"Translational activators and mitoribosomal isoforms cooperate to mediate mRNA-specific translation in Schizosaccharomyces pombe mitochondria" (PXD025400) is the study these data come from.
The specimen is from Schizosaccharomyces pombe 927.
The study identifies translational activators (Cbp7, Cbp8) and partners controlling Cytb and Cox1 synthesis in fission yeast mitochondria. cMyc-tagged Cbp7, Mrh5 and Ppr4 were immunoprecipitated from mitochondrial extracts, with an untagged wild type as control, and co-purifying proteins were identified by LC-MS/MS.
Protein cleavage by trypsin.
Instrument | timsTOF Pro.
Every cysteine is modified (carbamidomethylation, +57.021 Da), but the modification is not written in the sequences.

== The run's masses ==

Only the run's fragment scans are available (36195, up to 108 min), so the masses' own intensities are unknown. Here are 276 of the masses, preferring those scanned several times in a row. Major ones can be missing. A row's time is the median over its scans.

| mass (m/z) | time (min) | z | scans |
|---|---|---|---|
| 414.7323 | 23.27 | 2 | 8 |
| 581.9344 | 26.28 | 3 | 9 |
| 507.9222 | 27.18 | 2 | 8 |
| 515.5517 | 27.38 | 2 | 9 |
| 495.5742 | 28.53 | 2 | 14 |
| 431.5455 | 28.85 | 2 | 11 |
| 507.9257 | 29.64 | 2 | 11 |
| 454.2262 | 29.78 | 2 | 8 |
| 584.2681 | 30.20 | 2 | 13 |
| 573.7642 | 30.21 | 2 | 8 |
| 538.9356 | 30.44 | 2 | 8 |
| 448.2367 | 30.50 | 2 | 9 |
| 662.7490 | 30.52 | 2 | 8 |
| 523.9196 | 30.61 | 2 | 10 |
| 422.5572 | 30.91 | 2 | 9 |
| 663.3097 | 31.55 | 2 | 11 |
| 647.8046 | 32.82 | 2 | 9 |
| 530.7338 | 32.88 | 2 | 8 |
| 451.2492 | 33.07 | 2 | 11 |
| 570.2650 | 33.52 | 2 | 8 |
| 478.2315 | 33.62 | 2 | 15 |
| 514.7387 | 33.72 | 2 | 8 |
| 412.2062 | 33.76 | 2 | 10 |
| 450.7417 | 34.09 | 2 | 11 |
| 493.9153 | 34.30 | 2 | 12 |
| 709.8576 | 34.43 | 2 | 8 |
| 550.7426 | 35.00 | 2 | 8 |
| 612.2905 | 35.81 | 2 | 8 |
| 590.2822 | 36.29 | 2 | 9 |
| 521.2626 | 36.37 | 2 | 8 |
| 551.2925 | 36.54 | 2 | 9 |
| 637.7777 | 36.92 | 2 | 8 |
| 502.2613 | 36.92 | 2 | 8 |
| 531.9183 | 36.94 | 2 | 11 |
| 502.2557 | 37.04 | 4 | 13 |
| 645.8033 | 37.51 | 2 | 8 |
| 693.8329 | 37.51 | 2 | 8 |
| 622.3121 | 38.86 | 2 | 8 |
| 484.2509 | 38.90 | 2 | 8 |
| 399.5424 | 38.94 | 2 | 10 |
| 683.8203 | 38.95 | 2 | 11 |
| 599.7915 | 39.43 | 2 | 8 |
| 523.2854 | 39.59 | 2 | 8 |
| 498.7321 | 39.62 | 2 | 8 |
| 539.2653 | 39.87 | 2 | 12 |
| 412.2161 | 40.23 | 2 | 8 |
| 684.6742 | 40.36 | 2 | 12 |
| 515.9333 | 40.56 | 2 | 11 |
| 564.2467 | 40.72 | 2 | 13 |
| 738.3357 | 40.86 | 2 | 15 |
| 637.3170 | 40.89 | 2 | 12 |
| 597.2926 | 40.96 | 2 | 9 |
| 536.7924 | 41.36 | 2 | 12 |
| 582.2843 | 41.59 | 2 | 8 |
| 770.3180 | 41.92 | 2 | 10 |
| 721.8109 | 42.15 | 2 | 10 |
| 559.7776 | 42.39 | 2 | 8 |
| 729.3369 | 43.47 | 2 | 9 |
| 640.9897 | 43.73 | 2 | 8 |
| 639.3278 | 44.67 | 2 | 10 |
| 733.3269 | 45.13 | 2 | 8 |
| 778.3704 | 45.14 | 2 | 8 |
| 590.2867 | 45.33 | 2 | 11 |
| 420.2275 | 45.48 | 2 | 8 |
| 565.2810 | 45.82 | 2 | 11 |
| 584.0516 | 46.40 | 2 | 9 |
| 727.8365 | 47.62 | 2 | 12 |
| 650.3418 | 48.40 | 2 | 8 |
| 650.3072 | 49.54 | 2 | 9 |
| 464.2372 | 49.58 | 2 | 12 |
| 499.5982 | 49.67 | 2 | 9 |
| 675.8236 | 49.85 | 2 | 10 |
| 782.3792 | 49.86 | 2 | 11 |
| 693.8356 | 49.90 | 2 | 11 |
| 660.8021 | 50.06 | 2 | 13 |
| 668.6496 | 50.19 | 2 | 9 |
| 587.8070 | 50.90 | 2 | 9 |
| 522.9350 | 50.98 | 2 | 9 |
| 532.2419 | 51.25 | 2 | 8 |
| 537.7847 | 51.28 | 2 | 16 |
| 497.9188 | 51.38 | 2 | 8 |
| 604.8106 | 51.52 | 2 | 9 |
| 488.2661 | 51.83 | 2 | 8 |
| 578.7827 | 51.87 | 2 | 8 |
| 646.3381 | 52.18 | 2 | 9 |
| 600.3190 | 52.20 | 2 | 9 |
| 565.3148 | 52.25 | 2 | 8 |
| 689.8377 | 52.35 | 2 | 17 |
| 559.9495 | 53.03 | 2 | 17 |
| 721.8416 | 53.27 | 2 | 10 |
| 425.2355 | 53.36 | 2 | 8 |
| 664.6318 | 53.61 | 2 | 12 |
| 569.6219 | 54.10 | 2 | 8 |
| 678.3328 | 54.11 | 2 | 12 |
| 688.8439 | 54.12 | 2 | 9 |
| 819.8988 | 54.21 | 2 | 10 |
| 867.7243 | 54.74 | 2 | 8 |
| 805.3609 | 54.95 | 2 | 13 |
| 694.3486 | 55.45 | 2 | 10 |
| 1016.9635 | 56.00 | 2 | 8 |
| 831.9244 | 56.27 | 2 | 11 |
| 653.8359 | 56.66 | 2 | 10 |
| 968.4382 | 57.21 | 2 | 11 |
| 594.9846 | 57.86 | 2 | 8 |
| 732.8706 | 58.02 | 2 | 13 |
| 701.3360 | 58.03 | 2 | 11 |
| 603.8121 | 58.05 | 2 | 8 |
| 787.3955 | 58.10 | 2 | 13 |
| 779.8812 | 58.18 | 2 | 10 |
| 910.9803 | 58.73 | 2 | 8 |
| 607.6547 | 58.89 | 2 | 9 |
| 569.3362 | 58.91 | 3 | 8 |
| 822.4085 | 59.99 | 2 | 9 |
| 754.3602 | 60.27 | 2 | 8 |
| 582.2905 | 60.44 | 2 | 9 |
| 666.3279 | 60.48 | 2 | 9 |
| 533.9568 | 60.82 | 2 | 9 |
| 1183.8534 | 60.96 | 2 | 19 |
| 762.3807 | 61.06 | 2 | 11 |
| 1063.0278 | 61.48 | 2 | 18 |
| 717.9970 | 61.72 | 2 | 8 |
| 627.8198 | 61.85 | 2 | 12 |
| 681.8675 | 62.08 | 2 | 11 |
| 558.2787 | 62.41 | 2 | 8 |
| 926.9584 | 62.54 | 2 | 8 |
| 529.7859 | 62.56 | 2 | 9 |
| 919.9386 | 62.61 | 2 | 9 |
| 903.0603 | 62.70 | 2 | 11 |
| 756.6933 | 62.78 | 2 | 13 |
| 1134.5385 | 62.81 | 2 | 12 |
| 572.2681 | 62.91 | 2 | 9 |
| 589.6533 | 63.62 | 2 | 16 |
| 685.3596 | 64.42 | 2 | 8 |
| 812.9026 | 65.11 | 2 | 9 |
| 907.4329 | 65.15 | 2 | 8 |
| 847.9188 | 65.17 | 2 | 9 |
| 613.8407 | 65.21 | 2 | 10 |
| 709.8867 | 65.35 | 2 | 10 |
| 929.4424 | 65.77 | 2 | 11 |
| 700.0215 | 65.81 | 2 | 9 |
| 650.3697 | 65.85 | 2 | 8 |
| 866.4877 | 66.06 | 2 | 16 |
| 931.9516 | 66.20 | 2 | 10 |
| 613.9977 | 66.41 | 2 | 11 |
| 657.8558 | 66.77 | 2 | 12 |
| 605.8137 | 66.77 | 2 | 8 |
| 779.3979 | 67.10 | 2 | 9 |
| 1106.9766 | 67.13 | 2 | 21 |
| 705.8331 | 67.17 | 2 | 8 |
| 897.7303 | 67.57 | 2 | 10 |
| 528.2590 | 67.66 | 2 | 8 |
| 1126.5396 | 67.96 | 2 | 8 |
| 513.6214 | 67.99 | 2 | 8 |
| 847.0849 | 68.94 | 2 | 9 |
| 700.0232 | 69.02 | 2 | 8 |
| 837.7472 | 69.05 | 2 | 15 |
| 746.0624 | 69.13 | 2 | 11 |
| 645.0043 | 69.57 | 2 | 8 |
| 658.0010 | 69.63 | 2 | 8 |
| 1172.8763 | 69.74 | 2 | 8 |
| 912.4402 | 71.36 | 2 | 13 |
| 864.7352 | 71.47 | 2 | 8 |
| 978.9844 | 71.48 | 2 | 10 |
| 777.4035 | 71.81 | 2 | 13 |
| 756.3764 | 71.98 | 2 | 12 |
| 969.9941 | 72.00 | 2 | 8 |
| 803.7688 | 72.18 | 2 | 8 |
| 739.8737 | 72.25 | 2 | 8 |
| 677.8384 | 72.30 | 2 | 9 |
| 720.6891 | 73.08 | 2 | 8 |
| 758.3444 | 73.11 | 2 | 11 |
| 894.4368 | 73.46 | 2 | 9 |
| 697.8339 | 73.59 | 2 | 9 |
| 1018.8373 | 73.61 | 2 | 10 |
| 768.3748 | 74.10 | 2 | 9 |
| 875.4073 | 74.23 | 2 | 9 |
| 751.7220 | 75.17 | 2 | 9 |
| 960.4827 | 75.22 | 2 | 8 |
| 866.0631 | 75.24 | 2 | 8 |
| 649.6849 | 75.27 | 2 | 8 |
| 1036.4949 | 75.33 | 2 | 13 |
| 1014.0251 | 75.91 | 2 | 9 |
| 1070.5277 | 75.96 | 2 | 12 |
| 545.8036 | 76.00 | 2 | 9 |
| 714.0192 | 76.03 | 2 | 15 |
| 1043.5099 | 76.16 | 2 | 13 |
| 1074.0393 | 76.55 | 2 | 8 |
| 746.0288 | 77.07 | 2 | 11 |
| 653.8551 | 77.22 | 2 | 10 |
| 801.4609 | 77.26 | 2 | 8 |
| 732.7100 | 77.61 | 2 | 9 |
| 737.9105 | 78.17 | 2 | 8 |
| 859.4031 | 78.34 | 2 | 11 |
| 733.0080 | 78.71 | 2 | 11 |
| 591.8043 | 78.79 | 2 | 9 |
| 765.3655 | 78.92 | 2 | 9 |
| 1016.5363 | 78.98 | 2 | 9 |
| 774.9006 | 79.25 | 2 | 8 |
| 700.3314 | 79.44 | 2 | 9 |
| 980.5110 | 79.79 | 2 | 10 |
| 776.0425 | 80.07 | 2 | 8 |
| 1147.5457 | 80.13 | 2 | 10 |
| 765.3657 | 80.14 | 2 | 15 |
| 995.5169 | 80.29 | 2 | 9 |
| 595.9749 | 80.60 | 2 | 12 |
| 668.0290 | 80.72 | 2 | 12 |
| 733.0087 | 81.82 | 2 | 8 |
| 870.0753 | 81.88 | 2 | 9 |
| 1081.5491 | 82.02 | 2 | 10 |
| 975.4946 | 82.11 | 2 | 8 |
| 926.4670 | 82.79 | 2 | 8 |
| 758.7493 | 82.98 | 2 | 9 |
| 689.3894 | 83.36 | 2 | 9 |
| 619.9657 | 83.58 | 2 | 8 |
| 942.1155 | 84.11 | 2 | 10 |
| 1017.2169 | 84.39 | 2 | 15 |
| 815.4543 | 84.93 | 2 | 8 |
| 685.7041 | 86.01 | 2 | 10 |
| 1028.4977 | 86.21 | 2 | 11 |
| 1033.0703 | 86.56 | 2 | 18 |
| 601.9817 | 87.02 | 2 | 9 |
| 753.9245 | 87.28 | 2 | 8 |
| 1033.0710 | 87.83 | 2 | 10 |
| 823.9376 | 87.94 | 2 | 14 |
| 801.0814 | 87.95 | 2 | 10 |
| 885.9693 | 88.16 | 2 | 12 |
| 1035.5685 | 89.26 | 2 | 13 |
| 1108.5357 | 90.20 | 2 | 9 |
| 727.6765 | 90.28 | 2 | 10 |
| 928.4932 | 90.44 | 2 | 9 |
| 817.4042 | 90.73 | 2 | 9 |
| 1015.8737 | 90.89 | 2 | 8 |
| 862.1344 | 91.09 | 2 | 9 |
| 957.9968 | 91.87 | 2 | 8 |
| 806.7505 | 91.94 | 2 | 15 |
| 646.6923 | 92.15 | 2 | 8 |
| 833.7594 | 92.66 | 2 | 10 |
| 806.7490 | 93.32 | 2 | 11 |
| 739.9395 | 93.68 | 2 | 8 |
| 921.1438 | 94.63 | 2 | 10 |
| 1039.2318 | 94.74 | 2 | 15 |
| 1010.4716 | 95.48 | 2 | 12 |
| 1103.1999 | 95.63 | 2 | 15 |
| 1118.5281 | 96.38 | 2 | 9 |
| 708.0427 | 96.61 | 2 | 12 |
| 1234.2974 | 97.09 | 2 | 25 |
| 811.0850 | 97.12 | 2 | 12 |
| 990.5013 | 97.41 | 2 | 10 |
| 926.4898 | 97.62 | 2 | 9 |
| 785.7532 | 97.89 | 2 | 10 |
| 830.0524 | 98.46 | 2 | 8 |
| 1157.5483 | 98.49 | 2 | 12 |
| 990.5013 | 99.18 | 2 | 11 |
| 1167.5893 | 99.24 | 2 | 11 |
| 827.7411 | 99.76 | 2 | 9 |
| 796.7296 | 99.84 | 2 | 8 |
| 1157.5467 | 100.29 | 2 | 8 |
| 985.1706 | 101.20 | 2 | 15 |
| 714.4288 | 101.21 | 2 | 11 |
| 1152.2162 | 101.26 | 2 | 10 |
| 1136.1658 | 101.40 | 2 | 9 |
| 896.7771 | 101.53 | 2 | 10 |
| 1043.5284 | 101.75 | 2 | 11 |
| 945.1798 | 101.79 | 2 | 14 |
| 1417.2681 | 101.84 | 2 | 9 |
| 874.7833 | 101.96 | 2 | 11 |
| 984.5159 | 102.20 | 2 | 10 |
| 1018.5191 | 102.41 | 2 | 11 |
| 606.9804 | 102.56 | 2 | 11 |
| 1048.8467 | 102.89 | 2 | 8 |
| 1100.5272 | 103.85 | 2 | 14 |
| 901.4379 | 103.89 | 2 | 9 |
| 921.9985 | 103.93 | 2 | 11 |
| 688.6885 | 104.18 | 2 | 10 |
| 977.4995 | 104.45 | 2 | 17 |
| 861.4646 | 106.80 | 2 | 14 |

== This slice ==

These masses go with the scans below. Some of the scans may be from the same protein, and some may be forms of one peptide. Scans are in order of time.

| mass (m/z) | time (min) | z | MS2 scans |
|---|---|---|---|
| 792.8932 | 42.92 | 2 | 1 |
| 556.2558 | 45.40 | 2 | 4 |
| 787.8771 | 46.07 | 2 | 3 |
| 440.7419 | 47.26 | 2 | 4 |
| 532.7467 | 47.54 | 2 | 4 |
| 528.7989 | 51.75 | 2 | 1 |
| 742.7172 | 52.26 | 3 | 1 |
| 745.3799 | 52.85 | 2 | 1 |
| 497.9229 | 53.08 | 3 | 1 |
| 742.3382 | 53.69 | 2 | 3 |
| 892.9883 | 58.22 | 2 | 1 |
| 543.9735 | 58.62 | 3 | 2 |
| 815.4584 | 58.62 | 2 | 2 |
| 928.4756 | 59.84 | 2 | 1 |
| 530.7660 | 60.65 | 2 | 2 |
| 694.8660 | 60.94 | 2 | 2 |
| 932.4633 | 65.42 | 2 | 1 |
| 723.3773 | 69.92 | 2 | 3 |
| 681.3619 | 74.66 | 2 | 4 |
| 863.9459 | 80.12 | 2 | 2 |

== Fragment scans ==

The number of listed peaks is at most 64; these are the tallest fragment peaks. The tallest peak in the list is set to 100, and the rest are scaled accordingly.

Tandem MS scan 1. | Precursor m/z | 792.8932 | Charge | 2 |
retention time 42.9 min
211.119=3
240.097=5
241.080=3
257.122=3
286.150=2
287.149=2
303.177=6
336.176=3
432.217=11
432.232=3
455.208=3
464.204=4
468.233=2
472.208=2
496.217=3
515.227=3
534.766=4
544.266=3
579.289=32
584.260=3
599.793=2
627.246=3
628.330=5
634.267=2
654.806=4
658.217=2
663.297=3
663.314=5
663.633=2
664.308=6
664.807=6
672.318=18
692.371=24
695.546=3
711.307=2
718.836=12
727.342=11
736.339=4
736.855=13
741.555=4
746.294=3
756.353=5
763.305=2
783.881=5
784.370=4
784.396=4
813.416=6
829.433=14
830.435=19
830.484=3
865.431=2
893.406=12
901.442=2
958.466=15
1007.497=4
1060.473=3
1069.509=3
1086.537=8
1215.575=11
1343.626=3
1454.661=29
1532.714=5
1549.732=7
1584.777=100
Ions assigned: int QQ (257.12); y2-NH3 (286.15); y2 (303.18); y3 (432.22); y8-H2O++ (534.77); y4 (579.29); y10-H2O++ (663.31); y10++ (672.32); y5 (692.37); y11-H2O++ (727.34); y11++ (736.34); b6 (756.35); prec-H2O++ (783.88); prec-NH3++ (784.37); y6 (829.43); b7 (893.41); y7 (958.47); y8-NH3 (1069.51); y8 (1086.54); y9 (1215.58); y10 (1343.63); y11-NH3 (1454.66); prec (1584.78)
Plausible peptides:
1. IQQEQEHLFEQR	99%
Source protein: MICOS complex subunit mic60 (mic60, O59725)

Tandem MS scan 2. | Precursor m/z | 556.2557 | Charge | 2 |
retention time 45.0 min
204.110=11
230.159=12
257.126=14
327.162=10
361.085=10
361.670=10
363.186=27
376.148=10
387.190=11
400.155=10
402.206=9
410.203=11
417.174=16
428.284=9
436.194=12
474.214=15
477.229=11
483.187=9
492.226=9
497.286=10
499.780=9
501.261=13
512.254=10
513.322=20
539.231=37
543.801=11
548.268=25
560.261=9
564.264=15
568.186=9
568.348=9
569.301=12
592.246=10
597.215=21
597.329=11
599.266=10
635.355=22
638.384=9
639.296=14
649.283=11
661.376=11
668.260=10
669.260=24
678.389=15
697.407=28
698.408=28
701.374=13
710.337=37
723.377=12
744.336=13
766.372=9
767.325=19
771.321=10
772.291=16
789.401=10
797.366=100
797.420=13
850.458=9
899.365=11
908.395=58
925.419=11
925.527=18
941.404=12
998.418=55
Ions assigned: y3 (363.19); y4-H2O (474.21); y4 (492.23); y5 (639.30); y6 (710.34); y7 (797.37); y8-NH3 (908.40); y8 (925.42)
Plausible peptides:
1. WQSAFESEK	99%
Source protein: MICOS complex subunit mic60 (mic60, O59725)

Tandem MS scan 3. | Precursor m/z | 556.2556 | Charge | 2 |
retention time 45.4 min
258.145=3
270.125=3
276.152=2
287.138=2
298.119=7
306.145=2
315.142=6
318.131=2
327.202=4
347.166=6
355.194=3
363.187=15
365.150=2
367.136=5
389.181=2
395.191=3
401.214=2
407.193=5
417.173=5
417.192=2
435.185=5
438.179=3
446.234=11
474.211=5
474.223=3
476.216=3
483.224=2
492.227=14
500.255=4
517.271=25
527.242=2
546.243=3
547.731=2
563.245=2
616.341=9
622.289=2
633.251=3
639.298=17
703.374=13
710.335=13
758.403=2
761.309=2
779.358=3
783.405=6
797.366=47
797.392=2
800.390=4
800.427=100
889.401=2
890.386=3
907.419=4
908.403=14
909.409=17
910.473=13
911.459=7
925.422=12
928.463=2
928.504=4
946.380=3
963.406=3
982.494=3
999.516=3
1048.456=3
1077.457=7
Same precursor as scan 2 and at about the same time. Recurring here: that scan's y3, y4, y5, y6, y7 and y8.
Ions assigned: y2-H2O (258.15); y2 (276.15); b2-NH3 (298.12); int SAF (306.15); b2 (315.14); y3 (363.19); int SAFE (435.19); y4-H2O (474.22); y4 (492.23); y5 (639.30); y6 (710.34); y7-H2O (779.36); y7 (797.37); y8-H2O (907.42); y8-NH3 (908.40); y8 (925.42)
Plausible peptides:
1. WQSAFESEK	99%
Source protein: MICOS complex subunit mic60 (mic60, O59725)
Probably co-isolated: LAQPSVAVGDR, 2+, precursor 556.81. Ions: y3 (347.17); y4 (446.23); y5 (517.27); y6 (616.34); y7 (703.37); y8 (800.43); y10 (999.52)

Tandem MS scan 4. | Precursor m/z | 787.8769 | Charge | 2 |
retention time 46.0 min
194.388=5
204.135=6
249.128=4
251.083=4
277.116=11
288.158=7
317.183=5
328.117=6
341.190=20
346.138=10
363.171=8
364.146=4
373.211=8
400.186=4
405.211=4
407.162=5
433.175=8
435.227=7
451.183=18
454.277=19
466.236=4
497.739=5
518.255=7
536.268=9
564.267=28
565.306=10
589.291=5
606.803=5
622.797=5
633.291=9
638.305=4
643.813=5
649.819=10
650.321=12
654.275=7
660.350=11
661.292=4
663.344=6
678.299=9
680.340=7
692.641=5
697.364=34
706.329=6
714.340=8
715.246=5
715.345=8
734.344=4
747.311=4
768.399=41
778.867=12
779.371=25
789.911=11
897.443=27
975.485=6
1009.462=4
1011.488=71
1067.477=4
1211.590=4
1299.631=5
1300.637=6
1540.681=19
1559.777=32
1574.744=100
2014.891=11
Ions assigned: y2 (204.14); a2 (249.13); b2 (277.12); y3 (341.19); b3-H2O (346.14); b3 (364.15); b4-H2O (433.18); b4 (451.18); y4 (454.28); y9-NH3++ (497.74); a5 (536.27); b5 (564.27); y5-H2O (565.31); y12++ (649.82); y12++ M+1 (650.32); b6-NH3 (661.29); b6 (678.30); y6-NH3 (680.34); y6 (697.36); y13++ (714.34); y7 (768.40); prec-H2O++ (778.87); prec-NH3++ (779.37); y8 (897.44); y9 (1011.49); y11 (1211.59); prec (1574.74)
Plausible peptides:
1. FESSLNEANELHGK	99%
Source protein: MICOS complex subunit mic60 (mic60, O59725)

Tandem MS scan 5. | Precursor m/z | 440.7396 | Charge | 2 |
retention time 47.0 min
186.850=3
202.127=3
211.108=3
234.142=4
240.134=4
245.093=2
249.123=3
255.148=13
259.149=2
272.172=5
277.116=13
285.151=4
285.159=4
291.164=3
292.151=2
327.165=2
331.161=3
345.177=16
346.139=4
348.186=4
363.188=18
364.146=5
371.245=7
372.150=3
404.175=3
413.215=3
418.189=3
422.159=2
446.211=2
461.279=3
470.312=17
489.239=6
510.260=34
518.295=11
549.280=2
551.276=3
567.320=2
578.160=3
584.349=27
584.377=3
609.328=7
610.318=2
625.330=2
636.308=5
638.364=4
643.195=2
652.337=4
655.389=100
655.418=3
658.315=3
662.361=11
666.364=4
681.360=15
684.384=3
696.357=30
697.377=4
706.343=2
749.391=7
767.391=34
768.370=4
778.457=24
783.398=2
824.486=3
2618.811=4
Ions assigned: y2 (234.14); y3-H2O (345.18); y3 (363.19); y4 (510.26); b5 (518.30); y5 (609.33); y6 (696.36); y7-H2O (749.39); y7 (767.39)
Plausible peptides:
1. LASVFESK	99%
Source protein: MICOS complex subunit mic60 (mic60, O59725)

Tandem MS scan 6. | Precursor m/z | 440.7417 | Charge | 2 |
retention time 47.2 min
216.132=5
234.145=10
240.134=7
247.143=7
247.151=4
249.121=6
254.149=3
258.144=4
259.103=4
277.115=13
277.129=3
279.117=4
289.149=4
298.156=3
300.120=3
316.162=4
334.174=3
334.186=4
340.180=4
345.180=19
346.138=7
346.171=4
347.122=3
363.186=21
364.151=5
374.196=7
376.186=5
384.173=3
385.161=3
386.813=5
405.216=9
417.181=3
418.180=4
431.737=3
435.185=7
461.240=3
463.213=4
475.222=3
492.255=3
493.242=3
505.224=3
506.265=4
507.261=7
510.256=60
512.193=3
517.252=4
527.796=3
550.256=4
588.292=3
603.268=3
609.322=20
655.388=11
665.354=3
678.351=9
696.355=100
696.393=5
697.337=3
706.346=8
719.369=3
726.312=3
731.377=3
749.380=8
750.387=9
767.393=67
Same precursor as scan 5 and at about the same time. Recurring here: scan 5's y2, y3, y4, y5, y6 and y7.
Ions assigned: y2-H2O (216.13); y2 (234.15); int ASV-H2O (240.13); int VF (247.14); int FE-CO (249.12); b3-H2O (254.15); int ASV (258.14); int FE (277.12); int SVF (334.17); y3-H2O (345.18); int FES-H2O (346.14); y3 (363.19); int FES (364.15); int VFE (376.19); prec-H2O++ (431.74); y4 (510.26); y5 (609.32); y6-H2O (678.35); y6 (696.36); y7-H2O (749.38); y7 (767.39)
Plausible peptides:
1. LASVFESK	99%
Source protein: MICOS complex subunit mic60 (mic60, O59725)

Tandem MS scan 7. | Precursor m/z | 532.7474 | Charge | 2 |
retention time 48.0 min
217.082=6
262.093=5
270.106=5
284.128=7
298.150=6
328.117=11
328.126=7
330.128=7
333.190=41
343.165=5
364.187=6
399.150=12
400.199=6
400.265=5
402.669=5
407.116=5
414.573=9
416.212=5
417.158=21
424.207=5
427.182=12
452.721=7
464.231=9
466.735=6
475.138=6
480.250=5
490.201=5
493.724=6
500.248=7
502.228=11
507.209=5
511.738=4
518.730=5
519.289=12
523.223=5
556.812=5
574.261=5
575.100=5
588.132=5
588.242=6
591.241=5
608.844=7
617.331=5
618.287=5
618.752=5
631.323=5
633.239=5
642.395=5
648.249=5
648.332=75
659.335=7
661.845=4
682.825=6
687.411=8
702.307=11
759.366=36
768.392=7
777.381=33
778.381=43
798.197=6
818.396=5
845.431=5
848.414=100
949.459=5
Ions assigned: b2 (217.08); b3-H2O (270.11); int AEE (330.13); y2 (333.19); b4-H2O (399.15); b4 (417.16); int ESVW (502.23); y4 (519.29); b6 (633.24); y5 (648.33); y6-H2O (759.37); y6 (777.38); y7 (848.41); y8 (949.46)
Plausible peptides:
1. DTAEESVWK	99%
Source protein: MICOS complex subunit mic60 (mic60, O59725)

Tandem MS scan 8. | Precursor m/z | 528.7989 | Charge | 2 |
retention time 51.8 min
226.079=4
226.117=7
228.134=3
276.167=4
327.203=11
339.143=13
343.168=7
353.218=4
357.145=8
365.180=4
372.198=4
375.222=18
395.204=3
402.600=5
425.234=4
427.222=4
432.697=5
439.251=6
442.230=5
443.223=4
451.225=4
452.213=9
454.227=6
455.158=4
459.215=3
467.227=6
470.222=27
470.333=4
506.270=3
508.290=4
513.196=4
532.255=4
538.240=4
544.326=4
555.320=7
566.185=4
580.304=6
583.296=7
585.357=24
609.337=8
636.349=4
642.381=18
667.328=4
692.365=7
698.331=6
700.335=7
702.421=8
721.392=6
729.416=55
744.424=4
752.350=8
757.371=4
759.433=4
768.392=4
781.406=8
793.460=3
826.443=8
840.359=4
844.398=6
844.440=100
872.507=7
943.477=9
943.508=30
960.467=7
Ions assigned: y3 (375.22); int PILD (439.25); b5-H2O (454.23); y5 (585.36); y6 (642.38); y7 (729.42); y8 (844.44); y9 (943.51)
Plausible peptides:
1. IVDSGPILDK	99%
Source protein: MICOS complex subunit mic60 (mic60, O59725)

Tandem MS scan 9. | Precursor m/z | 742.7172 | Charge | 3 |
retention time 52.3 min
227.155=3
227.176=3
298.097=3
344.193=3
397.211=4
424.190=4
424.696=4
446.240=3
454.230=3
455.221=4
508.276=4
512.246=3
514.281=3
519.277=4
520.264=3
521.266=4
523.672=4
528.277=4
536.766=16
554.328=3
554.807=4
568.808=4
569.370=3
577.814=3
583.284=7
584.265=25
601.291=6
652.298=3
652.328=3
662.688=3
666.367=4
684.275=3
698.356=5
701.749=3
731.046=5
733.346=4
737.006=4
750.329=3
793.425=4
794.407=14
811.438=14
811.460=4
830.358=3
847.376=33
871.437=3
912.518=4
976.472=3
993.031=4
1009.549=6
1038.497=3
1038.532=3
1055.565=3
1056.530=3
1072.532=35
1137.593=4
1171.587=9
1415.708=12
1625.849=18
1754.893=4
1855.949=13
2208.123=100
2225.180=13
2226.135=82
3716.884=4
Ions assigned: int NKT (344.19); b7-H2O++ (397.21); y8++ (424.19); b8-NH3++ (446.24); b4-NH3 (455.22); b9-H2O++ (519.28); b9++ (528.28); y10++ (536.77); b10-H2O++ (568.81); b10++ (577.81); b5-H2O (583.28); b5-NH3 (584.27); b5 (601.29); b6 (698.36); y7 (750.33); b7-H2O (793.43); b7-NH3 (794.41); b7 (811.44); y8-NH3 (830.36); y8 (847.38); b9-NH3 (1038.53); b9 (1055.57); y10 (1072.53); b10-NH3 (1137.59); y11 (1171.59); y13 (1415.71); y15 (1625.85); y16 (1754.89); y17 (1855.95); prec (2226.14)
Plausible peptides:
1. QNKTEPIPFVPKPEEGSSNK	90%
Source protein: MICOS complex subunit mic60 (mic60, O59725)

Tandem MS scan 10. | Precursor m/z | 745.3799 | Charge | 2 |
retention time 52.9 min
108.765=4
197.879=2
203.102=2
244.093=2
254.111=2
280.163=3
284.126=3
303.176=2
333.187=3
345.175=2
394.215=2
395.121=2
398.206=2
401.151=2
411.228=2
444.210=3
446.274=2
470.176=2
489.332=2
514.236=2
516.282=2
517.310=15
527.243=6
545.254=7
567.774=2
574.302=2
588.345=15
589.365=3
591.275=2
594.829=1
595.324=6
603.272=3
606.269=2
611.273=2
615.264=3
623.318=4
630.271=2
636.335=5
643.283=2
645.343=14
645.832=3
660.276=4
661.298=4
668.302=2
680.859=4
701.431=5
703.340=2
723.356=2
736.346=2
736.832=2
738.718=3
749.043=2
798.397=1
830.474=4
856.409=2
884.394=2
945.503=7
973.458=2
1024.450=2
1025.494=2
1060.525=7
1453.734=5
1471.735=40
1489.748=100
Ions assigned: b3-H2O (284.13); y3 (333.19); int TKD (345.18); y4 (446.27); b10-NH3++ (514.24); y5 (517.31); b5-H2O (527.24); b5 (545.25); y6 (588.35); y12-H2O++ (636.34); y12++ (645.34); b6 (660.28); y13++ (680.86); y7 (701.43); y8 (830.47); b8-H2O (884.39); y9 (945.50); b9 (973.46); y10 (1060.53); prec (1489.75)
Plausible peptides:
1. EATKDDELAALASR	99%
Source protein: MICOS complex subunit mic60 (mic60, O59725)

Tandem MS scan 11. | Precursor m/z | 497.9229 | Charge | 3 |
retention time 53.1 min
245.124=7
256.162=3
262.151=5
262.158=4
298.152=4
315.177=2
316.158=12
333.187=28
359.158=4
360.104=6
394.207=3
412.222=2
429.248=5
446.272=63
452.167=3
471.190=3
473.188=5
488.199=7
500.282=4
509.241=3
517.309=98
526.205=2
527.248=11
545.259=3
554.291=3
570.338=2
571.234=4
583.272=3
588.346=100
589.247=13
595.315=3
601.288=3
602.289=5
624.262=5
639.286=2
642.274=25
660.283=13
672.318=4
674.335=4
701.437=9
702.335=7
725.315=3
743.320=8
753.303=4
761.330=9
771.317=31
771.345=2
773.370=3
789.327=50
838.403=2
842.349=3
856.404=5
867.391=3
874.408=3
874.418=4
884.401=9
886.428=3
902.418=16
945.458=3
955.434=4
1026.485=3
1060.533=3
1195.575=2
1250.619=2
Ions assigned: y2-NH3 (245.12); y2 (262.15); y3-H2O (315.18); y3-NH3 (316.16); y3 (333.19); int KDD (359.16); int DDE (360.10); b4-H2O (412.22); y4-NH3 (429.25); y4 (446.27); int DDEL (473.19); int KDDE (488.20); y5-NH3 (500.28); y5 (517.31); b5-H2O (527.25); b5 (545.26); y6-H2O (570.34); y6 (588.35); b6-H2O (642.27); b6 (660.28); y7 (701.44); a7 (761.33); b7-H2O (771.32); b7 (789.33); a8 (874.42); b8-H2O (884.40); b8 (902.42); b9-H2O (955.43); b10-H2O (1026.49); y10 (1060.53)
Plausible peptides:
1. EATKDDELAALASR as its M+2 isotope	99%
Source protein: MICOS complex subunit mic60 (mic60, O59725)

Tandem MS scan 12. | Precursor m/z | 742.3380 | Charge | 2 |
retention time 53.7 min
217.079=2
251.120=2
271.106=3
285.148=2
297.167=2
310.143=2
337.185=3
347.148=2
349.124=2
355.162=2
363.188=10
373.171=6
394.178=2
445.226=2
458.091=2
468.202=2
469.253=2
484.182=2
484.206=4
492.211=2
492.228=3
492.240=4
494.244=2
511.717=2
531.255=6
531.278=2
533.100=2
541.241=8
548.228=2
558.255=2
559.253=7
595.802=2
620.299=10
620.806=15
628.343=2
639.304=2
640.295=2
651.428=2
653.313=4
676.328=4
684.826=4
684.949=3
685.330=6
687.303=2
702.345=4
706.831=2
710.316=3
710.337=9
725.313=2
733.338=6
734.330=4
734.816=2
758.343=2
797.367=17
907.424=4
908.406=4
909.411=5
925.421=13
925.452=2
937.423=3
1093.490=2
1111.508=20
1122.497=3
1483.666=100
Compared with scan 2, the neutral mass is about 372.16 Da heavier. Shared peaks include scan 2's y3, y4, y5, y6, y7 and y8.
Ions assigned: a2 (217.08); b3-H2O (355.16); y3 (363.19); b3 (373.17); y4 (492.23); a4 (531.26); b4-H2O (541.24); b4 (559.25); y10++ (620.30); y10++ M+1 (620.81); y5 (639.30); y11++ (684.83); y11++ M+1 (685.33); b5 (687.30); y6 (710.34); prec-H2O++ (733.34); y7 (797.37); y8-H2O (907.42); y8-NH3 (908.41); y8 (925.42); y9-H2O (1093.49); y9 (1111.51); prec (1483.67)
Plausible peptides:
1. DEKWQSAFESEK	99%
Source protein: MICOS complex subunit mic60 (mic60, O59725)

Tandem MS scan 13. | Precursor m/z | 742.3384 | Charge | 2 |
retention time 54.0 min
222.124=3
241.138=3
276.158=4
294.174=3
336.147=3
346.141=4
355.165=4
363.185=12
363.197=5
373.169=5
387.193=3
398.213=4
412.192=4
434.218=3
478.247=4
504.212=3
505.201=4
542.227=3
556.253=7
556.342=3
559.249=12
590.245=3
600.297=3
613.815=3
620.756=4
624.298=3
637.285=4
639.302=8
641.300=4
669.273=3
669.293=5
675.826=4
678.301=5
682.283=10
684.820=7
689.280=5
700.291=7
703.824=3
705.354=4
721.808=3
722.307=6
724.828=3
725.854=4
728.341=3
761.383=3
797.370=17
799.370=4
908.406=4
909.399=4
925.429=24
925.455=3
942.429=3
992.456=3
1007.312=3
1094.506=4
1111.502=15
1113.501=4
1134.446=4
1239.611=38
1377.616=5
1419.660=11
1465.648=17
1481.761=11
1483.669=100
Same precursor as scan 12 and at about the same time. Shared peaks include that scan's b3, b4, y3, y5, y7, y8, y9 and y11++.
Ions assigned: y2 (276.16); b3-H2O (355.17); y3 (363.19); b3 (373.17); b4-NH3 (542.23); y9++ (556.25); b4 (559.25); y5 (639.30); b11++ (669.29); y11-H2O++ (675.83); y11++ (684.82); y7 (797.37); y8-NH3 (908.41); y8 (925.43); b8 (992.46); y9 (1111.50); y10 (1239.61); prec (1483.67)
Plausible peptides:
1. DEKWQSAFESEK	99%
Source protein: MICOS complex subunit mic60 (mic60, O59725)

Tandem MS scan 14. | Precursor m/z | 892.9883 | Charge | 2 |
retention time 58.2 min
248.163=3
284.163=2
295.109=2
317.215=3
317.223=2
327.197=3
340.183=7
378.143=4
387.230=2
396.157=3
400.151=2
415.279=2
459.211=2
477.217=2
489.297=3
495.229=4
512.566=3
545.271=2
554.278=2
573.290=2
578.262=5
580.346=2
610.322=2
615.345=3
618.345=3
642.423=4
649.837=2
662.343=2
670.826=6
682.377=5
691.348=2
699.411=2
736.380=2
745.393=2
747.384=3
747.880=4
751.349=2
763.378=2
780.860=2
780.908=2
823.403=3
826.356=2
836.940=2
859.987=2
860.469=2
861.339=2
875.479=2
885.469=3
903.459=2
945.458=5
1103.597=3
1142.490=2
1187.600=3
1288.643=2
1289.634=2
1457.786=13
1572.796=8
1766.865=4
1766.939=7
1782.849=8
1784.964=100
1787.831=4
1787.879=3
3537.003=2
Against scan 8, the neutral mass is about 728.38 Da heavier. Shifted by that mass: scan 8's y3 to 1103.60 (y9 here), y7 to 1457.79 (y13 here), y8 to 1572.80 (y14 here).
Ions assigned: y2 (248.16); y4 (489.30); y5 (618.35); b7 (682.38); y6 (747.38); y7 (875.48); y9 (1103.60); y13 (1457.79); y14 (1572.80); prec (1784.96)
Plausible peptides:
1. IVDSGPILDKEELQTK	90%
Source protein: MICOS complex subunit mic60 (mic60, O59725)
Probably co-isolated: FM(ox)TVTIENSESNPAVK, 2+, precursor 891.93. Ions: b2 (295.11); b3 (396.16); b4 (495.23); y6 (615.35); y9 (945.46); y12 (1288.64)

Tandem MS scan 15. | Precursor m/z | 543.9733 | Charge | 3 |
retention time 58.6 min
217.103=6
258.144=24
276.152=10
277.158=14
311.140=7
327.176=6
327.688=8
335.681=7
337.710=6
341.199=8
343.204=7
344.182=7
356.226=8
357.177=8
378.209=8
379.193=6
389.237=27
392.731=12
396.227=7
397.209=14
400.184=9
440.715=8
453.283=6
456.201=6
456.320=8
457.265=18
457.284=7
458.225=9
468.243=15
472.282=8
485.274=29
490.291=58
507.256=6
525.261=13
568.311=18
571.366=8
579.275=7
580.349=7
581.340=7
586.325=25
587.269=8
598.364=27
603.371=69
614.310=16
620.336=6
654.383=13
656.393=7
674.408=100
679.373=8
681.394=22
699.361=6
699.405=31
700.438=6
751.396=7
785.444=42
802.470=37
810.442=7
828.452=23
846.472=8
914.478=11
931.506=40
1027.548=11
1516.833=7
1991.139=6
Ions assigned: y2-H2O (258.14); y2 (276.15); y6++ (337.71); b6-H2O++ (341.20); int ELT (344.18); b3 (356.23); int NEL (357.18); y3 (389.24); y7-H2O++ (392.73); int ITLE (457.27); int NELT (458.23); b4-NH3 (468.24); y4-H2O (472.28); b4 (485.27); y4 (490.29); b5-H2O (580.35); b5-NH3 (581.34); b5 (598.36); y5 (603.37); y6-H2O (656.39); y6 (674.41); b6-H2O (681.39); b6 (699.41); y7-NH3 (785.44); y7 (802.47); b7-H2O (810.44); b7 (828.45); y8-NH3 (914.48); y8 (931.51); b9 (1027.55); y13 (1516.83)
Plausible peptides:
1. LKNELTEQAITLEK	99%
Source protein: MICOS complex subunit mic60 (mic60, O59725)

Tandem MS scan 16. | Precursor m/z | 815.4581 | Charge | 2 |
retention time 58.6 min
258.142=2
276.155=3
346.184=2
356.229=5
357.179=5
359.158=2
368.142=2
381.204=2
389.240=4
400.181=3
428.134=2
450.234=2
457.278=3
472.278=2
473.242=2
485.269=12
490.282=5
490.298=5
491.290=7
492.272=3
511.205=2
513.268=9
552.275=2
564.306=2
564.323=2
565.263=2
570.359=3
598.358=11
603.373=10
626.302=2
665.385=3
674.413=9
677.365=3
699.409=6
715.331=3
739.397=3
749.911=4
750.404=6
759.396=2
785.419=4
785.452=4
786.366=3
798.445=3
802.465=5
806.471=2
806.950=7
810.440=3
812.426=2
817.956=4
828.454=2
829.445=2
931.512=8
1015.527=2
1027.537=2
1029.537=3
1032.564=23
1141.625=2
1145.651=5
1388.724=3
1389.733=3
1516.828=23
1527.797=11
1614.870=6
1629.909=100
The same neutral mass as scan 15, in a different charge state and at about the same time. The peaks in common include that scan's y2, y3, y4, y5, y6, y7, y8 and y13.
Ions assigned: y2-H2O (258.14); y2 (276.16); b3 (356.23); int NEL (357.18); int TEQ (359.16); y3 (389.24); a4 (457.28); y4-H2O (472.28); b4 (485.27); y4 (490.28); y10-H2O++ (564.32); a5 (570.36); b5 (598.36); y5 (603.37); y6 (674.41); b6 (699.41); y13-H2O++ (749.91); y13-NH3++ (750.40); y7-NH3 (785.45); y7 (802.47); prec-NH3++ (806.95); b7-H2O (810.44); b7 (828.45); y8 (931.51); y9-NH3 (1015.53); b9 (1027.54); y9 (1032.56); y10 (1145.65); y12 (1388.72); y12 M+1 (1389.73); y13 (1516.83); prec (1629.91)
Plausible peptides:
1. LKNELTEQAITLEK	99%
Source protein: MICOS complex subunit mic60 (mic60, O59725)

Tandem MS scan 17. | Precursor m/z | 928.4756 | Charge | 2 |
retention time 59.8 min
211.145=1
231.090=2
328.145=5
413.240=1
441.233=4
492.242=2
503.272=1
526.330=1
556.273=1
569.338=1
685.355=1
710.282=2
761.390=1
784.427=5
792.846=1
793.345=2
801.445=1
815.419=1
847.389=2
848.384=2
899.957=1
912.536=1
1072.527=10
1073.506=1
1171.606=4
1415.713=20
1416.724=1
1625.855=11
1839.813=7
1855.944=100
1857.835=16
Against scan 9, this peptide measures about 370.19 Da lighter. Shared peaks include that scan's y8, y10, y11, y13 and y15. Moved by the same mass: scan 9's b7 to 441.23 (b4 here), b9 to 685.36 (b6 here).
Ions assigned: b3 (328.15); a4 (413.24); b4 (441.23); y5 (492.24); b6 (685.36); b7 (784.43); y8 (847.39); y10 (1072.53); y11 (1171.61); y13 (1415.71); y13 M+1 (1416.72); y15 (1625.86); prec (1855.94)
Plausible peptides:
1. TEPIPFVPKPEEGSSNK	90%
Source protein: MICOS complex subunit mic60 (mic60, O59725)

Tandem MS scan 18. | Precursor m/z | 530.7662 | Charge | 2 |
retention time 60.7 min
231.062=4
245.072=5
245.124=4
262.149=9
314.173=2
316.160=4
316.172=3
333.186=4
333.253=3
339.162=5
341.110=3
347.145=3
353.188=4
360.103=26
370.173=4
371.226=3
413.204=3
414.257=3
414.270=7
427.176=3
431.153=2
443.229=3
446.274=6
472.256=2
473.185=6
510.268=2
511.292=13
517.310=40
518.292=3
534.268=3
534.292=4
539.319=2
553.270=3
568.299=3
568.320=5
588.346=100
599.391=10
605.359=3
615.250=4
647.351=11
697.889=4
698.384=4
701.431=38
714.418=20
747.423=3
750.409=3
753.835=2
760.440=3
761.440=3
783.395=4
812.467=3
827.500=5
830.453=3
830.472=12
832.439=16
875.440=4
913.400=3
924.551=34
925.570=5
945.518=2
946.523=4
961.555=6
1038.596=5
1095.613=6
Relative to scan 10, this peptide measures about 429.23 Da lighter. Shared peaks include scan 10's y3, y4, y5, y6, y7, y8 and y9.
Ions assigned: b2 (231.06); y2-NH3 (245.12); y2 (262.15); int ELA (314.17); y3-NH3 (316.16); y3 (333.19); b3 (360.10); y4 (446.27); b4 (473.19); y5 (517.31); y6 (588.35); b6 (615.25); y7 (701.43); y8-H2O (812.47); y8 (830.47); y9 (945.52)
Plausible peptides:
1. DDELAALASR	99%
Source protein: MICOS complex subunit mic60 (mic60, O59725)

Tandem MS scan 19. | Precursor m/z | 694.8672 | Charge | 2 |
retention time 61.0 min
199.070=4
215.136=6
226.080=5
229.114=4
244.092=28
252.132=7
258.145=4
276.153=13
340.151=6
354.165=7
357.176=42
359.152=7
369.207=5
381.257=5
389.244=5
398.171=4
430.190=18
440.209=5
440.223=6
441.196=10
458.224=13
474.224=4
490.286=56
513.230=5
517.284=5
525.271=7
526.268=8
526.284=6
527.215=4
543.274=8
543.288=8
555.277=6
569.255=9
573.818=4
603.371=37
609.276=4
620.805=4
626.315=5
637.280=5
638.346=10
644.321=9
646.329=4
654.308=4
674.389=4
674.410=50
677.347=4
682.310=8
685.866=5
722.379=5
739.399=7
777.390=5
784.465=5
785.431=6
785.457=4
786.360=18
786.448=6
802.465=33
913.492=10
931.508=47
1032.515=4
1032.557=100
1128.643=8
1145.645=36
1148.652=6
Compared with scan 15, this peptide measures about 241.18 Da lighter. The peaks in common include scan 15's y2, y4, y5, y6, y7 and y8. Shifted by that mass: that scan's b4 to 244.09 (b2 here), b5 to 357.18 (b3 here), b6 to 458.22 (b4 here), b9 to 786.36 (b7 here).
Ions assigned: b2-H2O (226.08); b2 (244.09); y2-H2O (258.15); y2 (276.15); b3-NH3 (340.15); b3 (357.18); int TEQA (430.19); b4-H2O (440.21); b4-NH3 (441.20); b4 (458.22); y4 (490.29); b5-H2O (569.26); y5 (603.37); y6 (674.41); prec-H2O++ (685.87); y7-NH3 (785.43); b7 (786.36); y7 (802.47); y8-H2O (913.49); y8 (931.51); y9 (1032.56); y10 (1145.65)
Plausible peptides:
1. NELTEQAITLEK	99%
Source protein: MICOS complex subunit mic60 (mic60, O59725)

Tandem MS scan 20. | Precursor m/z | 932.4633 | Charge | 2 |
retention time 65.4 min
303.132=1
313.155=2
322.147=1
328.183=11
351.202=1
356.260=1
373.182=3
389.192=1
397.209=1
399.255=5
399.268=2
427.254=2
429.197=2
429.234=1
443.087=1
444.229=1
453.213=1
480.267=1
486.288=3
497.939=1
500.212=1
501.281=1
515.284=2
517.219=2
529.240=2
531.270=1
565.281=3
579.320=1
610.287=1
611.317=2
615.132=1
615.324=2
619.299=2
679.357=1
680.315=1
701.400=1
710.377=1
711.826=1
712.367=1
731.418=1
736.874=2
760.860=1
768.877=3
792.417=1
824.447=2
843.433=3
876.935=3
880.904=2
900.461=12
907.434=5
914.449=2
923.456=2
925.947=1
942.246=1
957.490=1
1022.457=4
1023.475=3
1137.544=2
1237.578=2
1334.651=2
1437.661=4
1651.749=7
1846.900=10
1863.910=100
Ions assigned: b3 (328.18); y3-CH4SO (373.18); b4 (427.25); y4-CH4SO (501.28); y4 (565.28); y10-NH3++ (610.29); y5-CH4SO (615.32); y13-CH4SO++ (736.87); y13++ (768.88); y6 (792.42); b8-H2O (824.45); y7-CH4SO (843.43); prec-CH4SO++ (900.46); y7 (907.43); prec-H2O++ (923.46); b9 (957.49); y8 (1022.46); y12 (1437.66); y14 (1651.75); prec (1863.91)
Plausible peptides:
1. LVDVSNTLDDLNKDM(ox)R	90%
Source protein: MICOS complex subunit mic60 (mic60, O59725)

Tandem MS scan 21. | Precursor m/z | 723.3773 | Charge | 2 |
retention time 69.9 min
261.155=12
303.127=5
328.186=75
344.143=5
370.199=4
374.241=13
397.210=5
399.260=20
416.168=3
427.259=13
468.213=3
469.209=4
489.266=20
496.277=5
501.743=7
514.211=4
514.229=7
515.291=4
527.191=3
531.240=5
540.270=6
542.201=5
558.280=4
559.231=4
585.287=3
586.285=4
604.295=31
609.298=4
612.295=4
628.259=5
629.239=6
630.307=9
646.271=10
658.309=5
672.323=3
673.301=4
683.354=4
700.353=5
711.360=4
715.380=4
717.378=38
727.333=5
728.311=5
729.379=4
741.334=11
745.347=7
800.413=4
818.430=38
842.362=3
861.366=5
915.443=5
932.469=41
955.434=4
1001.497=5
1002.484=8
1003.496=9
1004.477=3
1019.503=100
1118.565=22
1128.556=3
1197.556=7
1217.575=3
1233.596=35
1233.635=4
Against scan 20, the neutral mass is about 418.17 Da lighter. The peaks in common include scan 20's b3 and b4. Shifted by that mass: scan 20's y6 to 374.24 (y3 here), y7 to 489.27 (y4 here), y8 to 604.30 (y5 here), y12 to 1019.50 (y9 here), y14 to 1233.60 (y11 here).
Ions assigned: y2 (261.16); int SNT (303.13); b3 (328.19); int LDD (344.14); y3 (374.24); a4 (399.26); b4 (427.26); y4 (489.27); b5-H2O (496.28); y9-NH3++ (501.74); y5-H2O (586.29); y5 (604.30); y6-NH3 (700.35); b7-H2O (711.36); y6 (717.38); b7 (729.38); y7-H2O (800.41); y7 (818.43); y8-NH3 (915.44); y8 (932.47); y9-H2O (1001.50); y9-NH3 (1002.48); y9-NH3 M+1 (1003.50); y9 (1019.50); y10 (1118.57); y11 (1233.60)
Plausible peptides:
1. LVDVSNTLDDLNK	99%
Source protein: MICOS complex subunit mic60 (mic60, O59725)

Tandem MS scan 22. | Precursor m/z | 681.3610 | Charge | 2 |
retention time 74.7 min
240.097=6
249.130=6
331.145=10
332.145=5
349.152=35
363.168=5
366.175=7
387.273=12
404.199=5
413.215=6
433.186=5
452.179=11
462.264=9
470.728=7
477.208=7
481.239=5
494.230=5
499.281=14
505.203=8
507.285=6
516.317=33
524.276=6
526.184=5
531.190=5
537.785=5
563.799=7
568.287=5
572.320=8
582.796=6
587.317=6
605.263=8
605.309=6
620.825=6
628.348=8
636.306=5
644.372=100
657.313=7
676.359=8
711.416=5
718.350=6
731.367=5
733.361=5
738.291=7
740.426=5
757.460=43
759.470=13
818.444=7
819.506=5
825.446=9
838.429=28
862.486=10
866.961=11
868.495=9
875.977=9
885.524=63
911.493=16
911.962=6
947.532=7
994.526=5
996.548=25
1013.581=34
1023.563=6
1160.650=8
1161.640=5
Ions assigned: b3-H2O (331.15); b3 (349.15); int SFQ (363.17); y3 (387.27); b4 (477.21); y4-NH3 (499.28); y8++ (507.29); y4 (516.32); y9-NH3++ (572.32); b5 (605.26); y5 (644.37); b6 (718.35); y6-NH3 (740.43); y6 (757.46); y7-NH3 (868.50); y7 (885.52); y8-NH3 (996.55); y8 (1013.58); y9 (1160.65)
Plausible peptides:
1. NSFQQLQELVR	99%
Source protein: MICOS complex subunit mic60 (mic60, O59725)

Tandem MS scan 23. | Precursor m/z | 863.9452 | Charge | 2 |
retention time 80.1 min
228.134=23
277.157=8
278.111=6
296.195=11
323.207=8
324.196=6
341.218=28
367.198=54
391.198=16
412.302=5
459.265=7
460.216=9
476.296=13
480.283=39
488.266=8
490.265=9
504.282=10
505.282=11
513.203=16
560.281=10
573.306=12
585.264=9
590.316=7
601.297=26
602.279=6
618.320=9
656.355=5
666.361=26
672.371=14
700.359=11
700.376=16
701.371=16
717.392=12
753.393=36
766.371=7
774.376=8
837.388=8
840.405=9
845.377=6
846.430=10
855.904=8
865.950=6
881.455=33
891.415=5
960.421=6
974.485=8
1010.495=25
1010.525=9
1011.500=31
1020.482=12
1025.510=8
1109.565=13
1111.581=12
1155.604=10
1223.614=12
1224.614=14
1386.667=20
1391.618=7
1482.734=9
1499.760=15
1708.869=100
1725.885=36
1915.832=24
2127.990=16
Ions assigned: b2 (228.13); int LY (277.16); int YN (278.11); b3-H2O (323.21); b3-NH3 (324.20); b3 (341.22); y3 (367.20); int LYN (391.20); y4 (480.28); int VLYN (490.27); b4 (504.28); b5-NH3 (601.30); b5 (618.32); y5 (666.36); b6-NH3 (700.36); b6 (717.39); y6 (753.39); b7 (846.43); y7 (881.46); b8 (974.49); y8 (1010.50); y8 M+1 (1011.50); y9 (1109.57); y10 (1223.61); y10 M+1 (1224.61); y11 (1386.67); y12-NH3 (1482.73); y12 (1499.76)
Plausible peptides:
1. QVLYNVEQSWIGYK	99%
Source protein: MICOS complex subunit mic60 (mic60, O59725)

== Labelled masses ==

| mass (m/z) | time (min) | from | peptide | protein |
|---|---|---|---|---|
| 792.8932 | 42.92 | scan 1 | IQQEQEHLFEQR | mic60 |
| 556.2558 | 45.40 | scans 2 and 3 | WQSAFESEK | mic60 |
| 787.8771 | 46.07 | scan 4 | FESSLNEANELHGK | mic60 |
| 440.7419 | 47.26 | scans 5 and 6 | LASVFESK | mic60 |
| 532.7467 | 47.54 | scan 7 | DTAEESVWK | mic60 |
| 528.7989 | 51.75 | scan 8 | IVDSGPILDK | mic60 |
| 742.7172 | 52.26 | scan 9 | QNKTEPIPFVPKPEEGSSNK | mic60 |
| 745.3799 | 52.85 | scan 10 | EATKDDELAALASR | mic60 |
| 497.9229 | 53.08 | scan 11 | EATKDDELAALASR as its M+2 isotope | mic60 |
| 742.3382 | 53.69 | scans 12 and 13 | DEKWQSAFESEK | mic60 |
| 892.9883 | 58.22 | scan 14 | IVDSGPILDKEELQTK | mic60 |
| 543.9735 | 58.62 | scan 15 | LKNELTEQAITLEK | mic60 |
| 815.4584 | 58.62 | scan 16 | LKNELTEQAITLEK | mic60 |
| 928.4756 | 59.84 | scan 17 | TEPIPFVPKPEEGSSNK | mic60 |
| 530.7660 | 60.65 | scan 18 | DDELAALASR | mic60 |
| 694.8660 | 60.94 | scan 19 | NELTEQAITLEK | mic60 |
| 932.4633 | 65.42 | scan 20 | LVDVSNTLDDLNKDM(ox)R | mic60 |
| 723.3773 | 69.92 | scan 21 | LVDVSNTLDDLNK | mic60 |
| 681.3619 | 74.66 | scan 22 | NSFQQLQELVR | mic60 |
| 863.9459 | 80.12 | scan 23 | QVLYNVEQSWIGYK | mic60 |

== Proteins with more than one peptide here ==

- Scans 1, 2, 3, 4, 5, 6, 7, 8, 9, 10, 11, 12, 13, 14, 15, 16, 17, 18, 19, 20, 21, 22 and 23: 18 peptides of MICOS complex subunit mic60 (mic60, O59725). These scans cover residues 38-57, 104-117, 180-188, 225-238, 242-253, 273-284, 302-323, 349-359, 371-386, 402-415 and 420-435 of its 550 residues.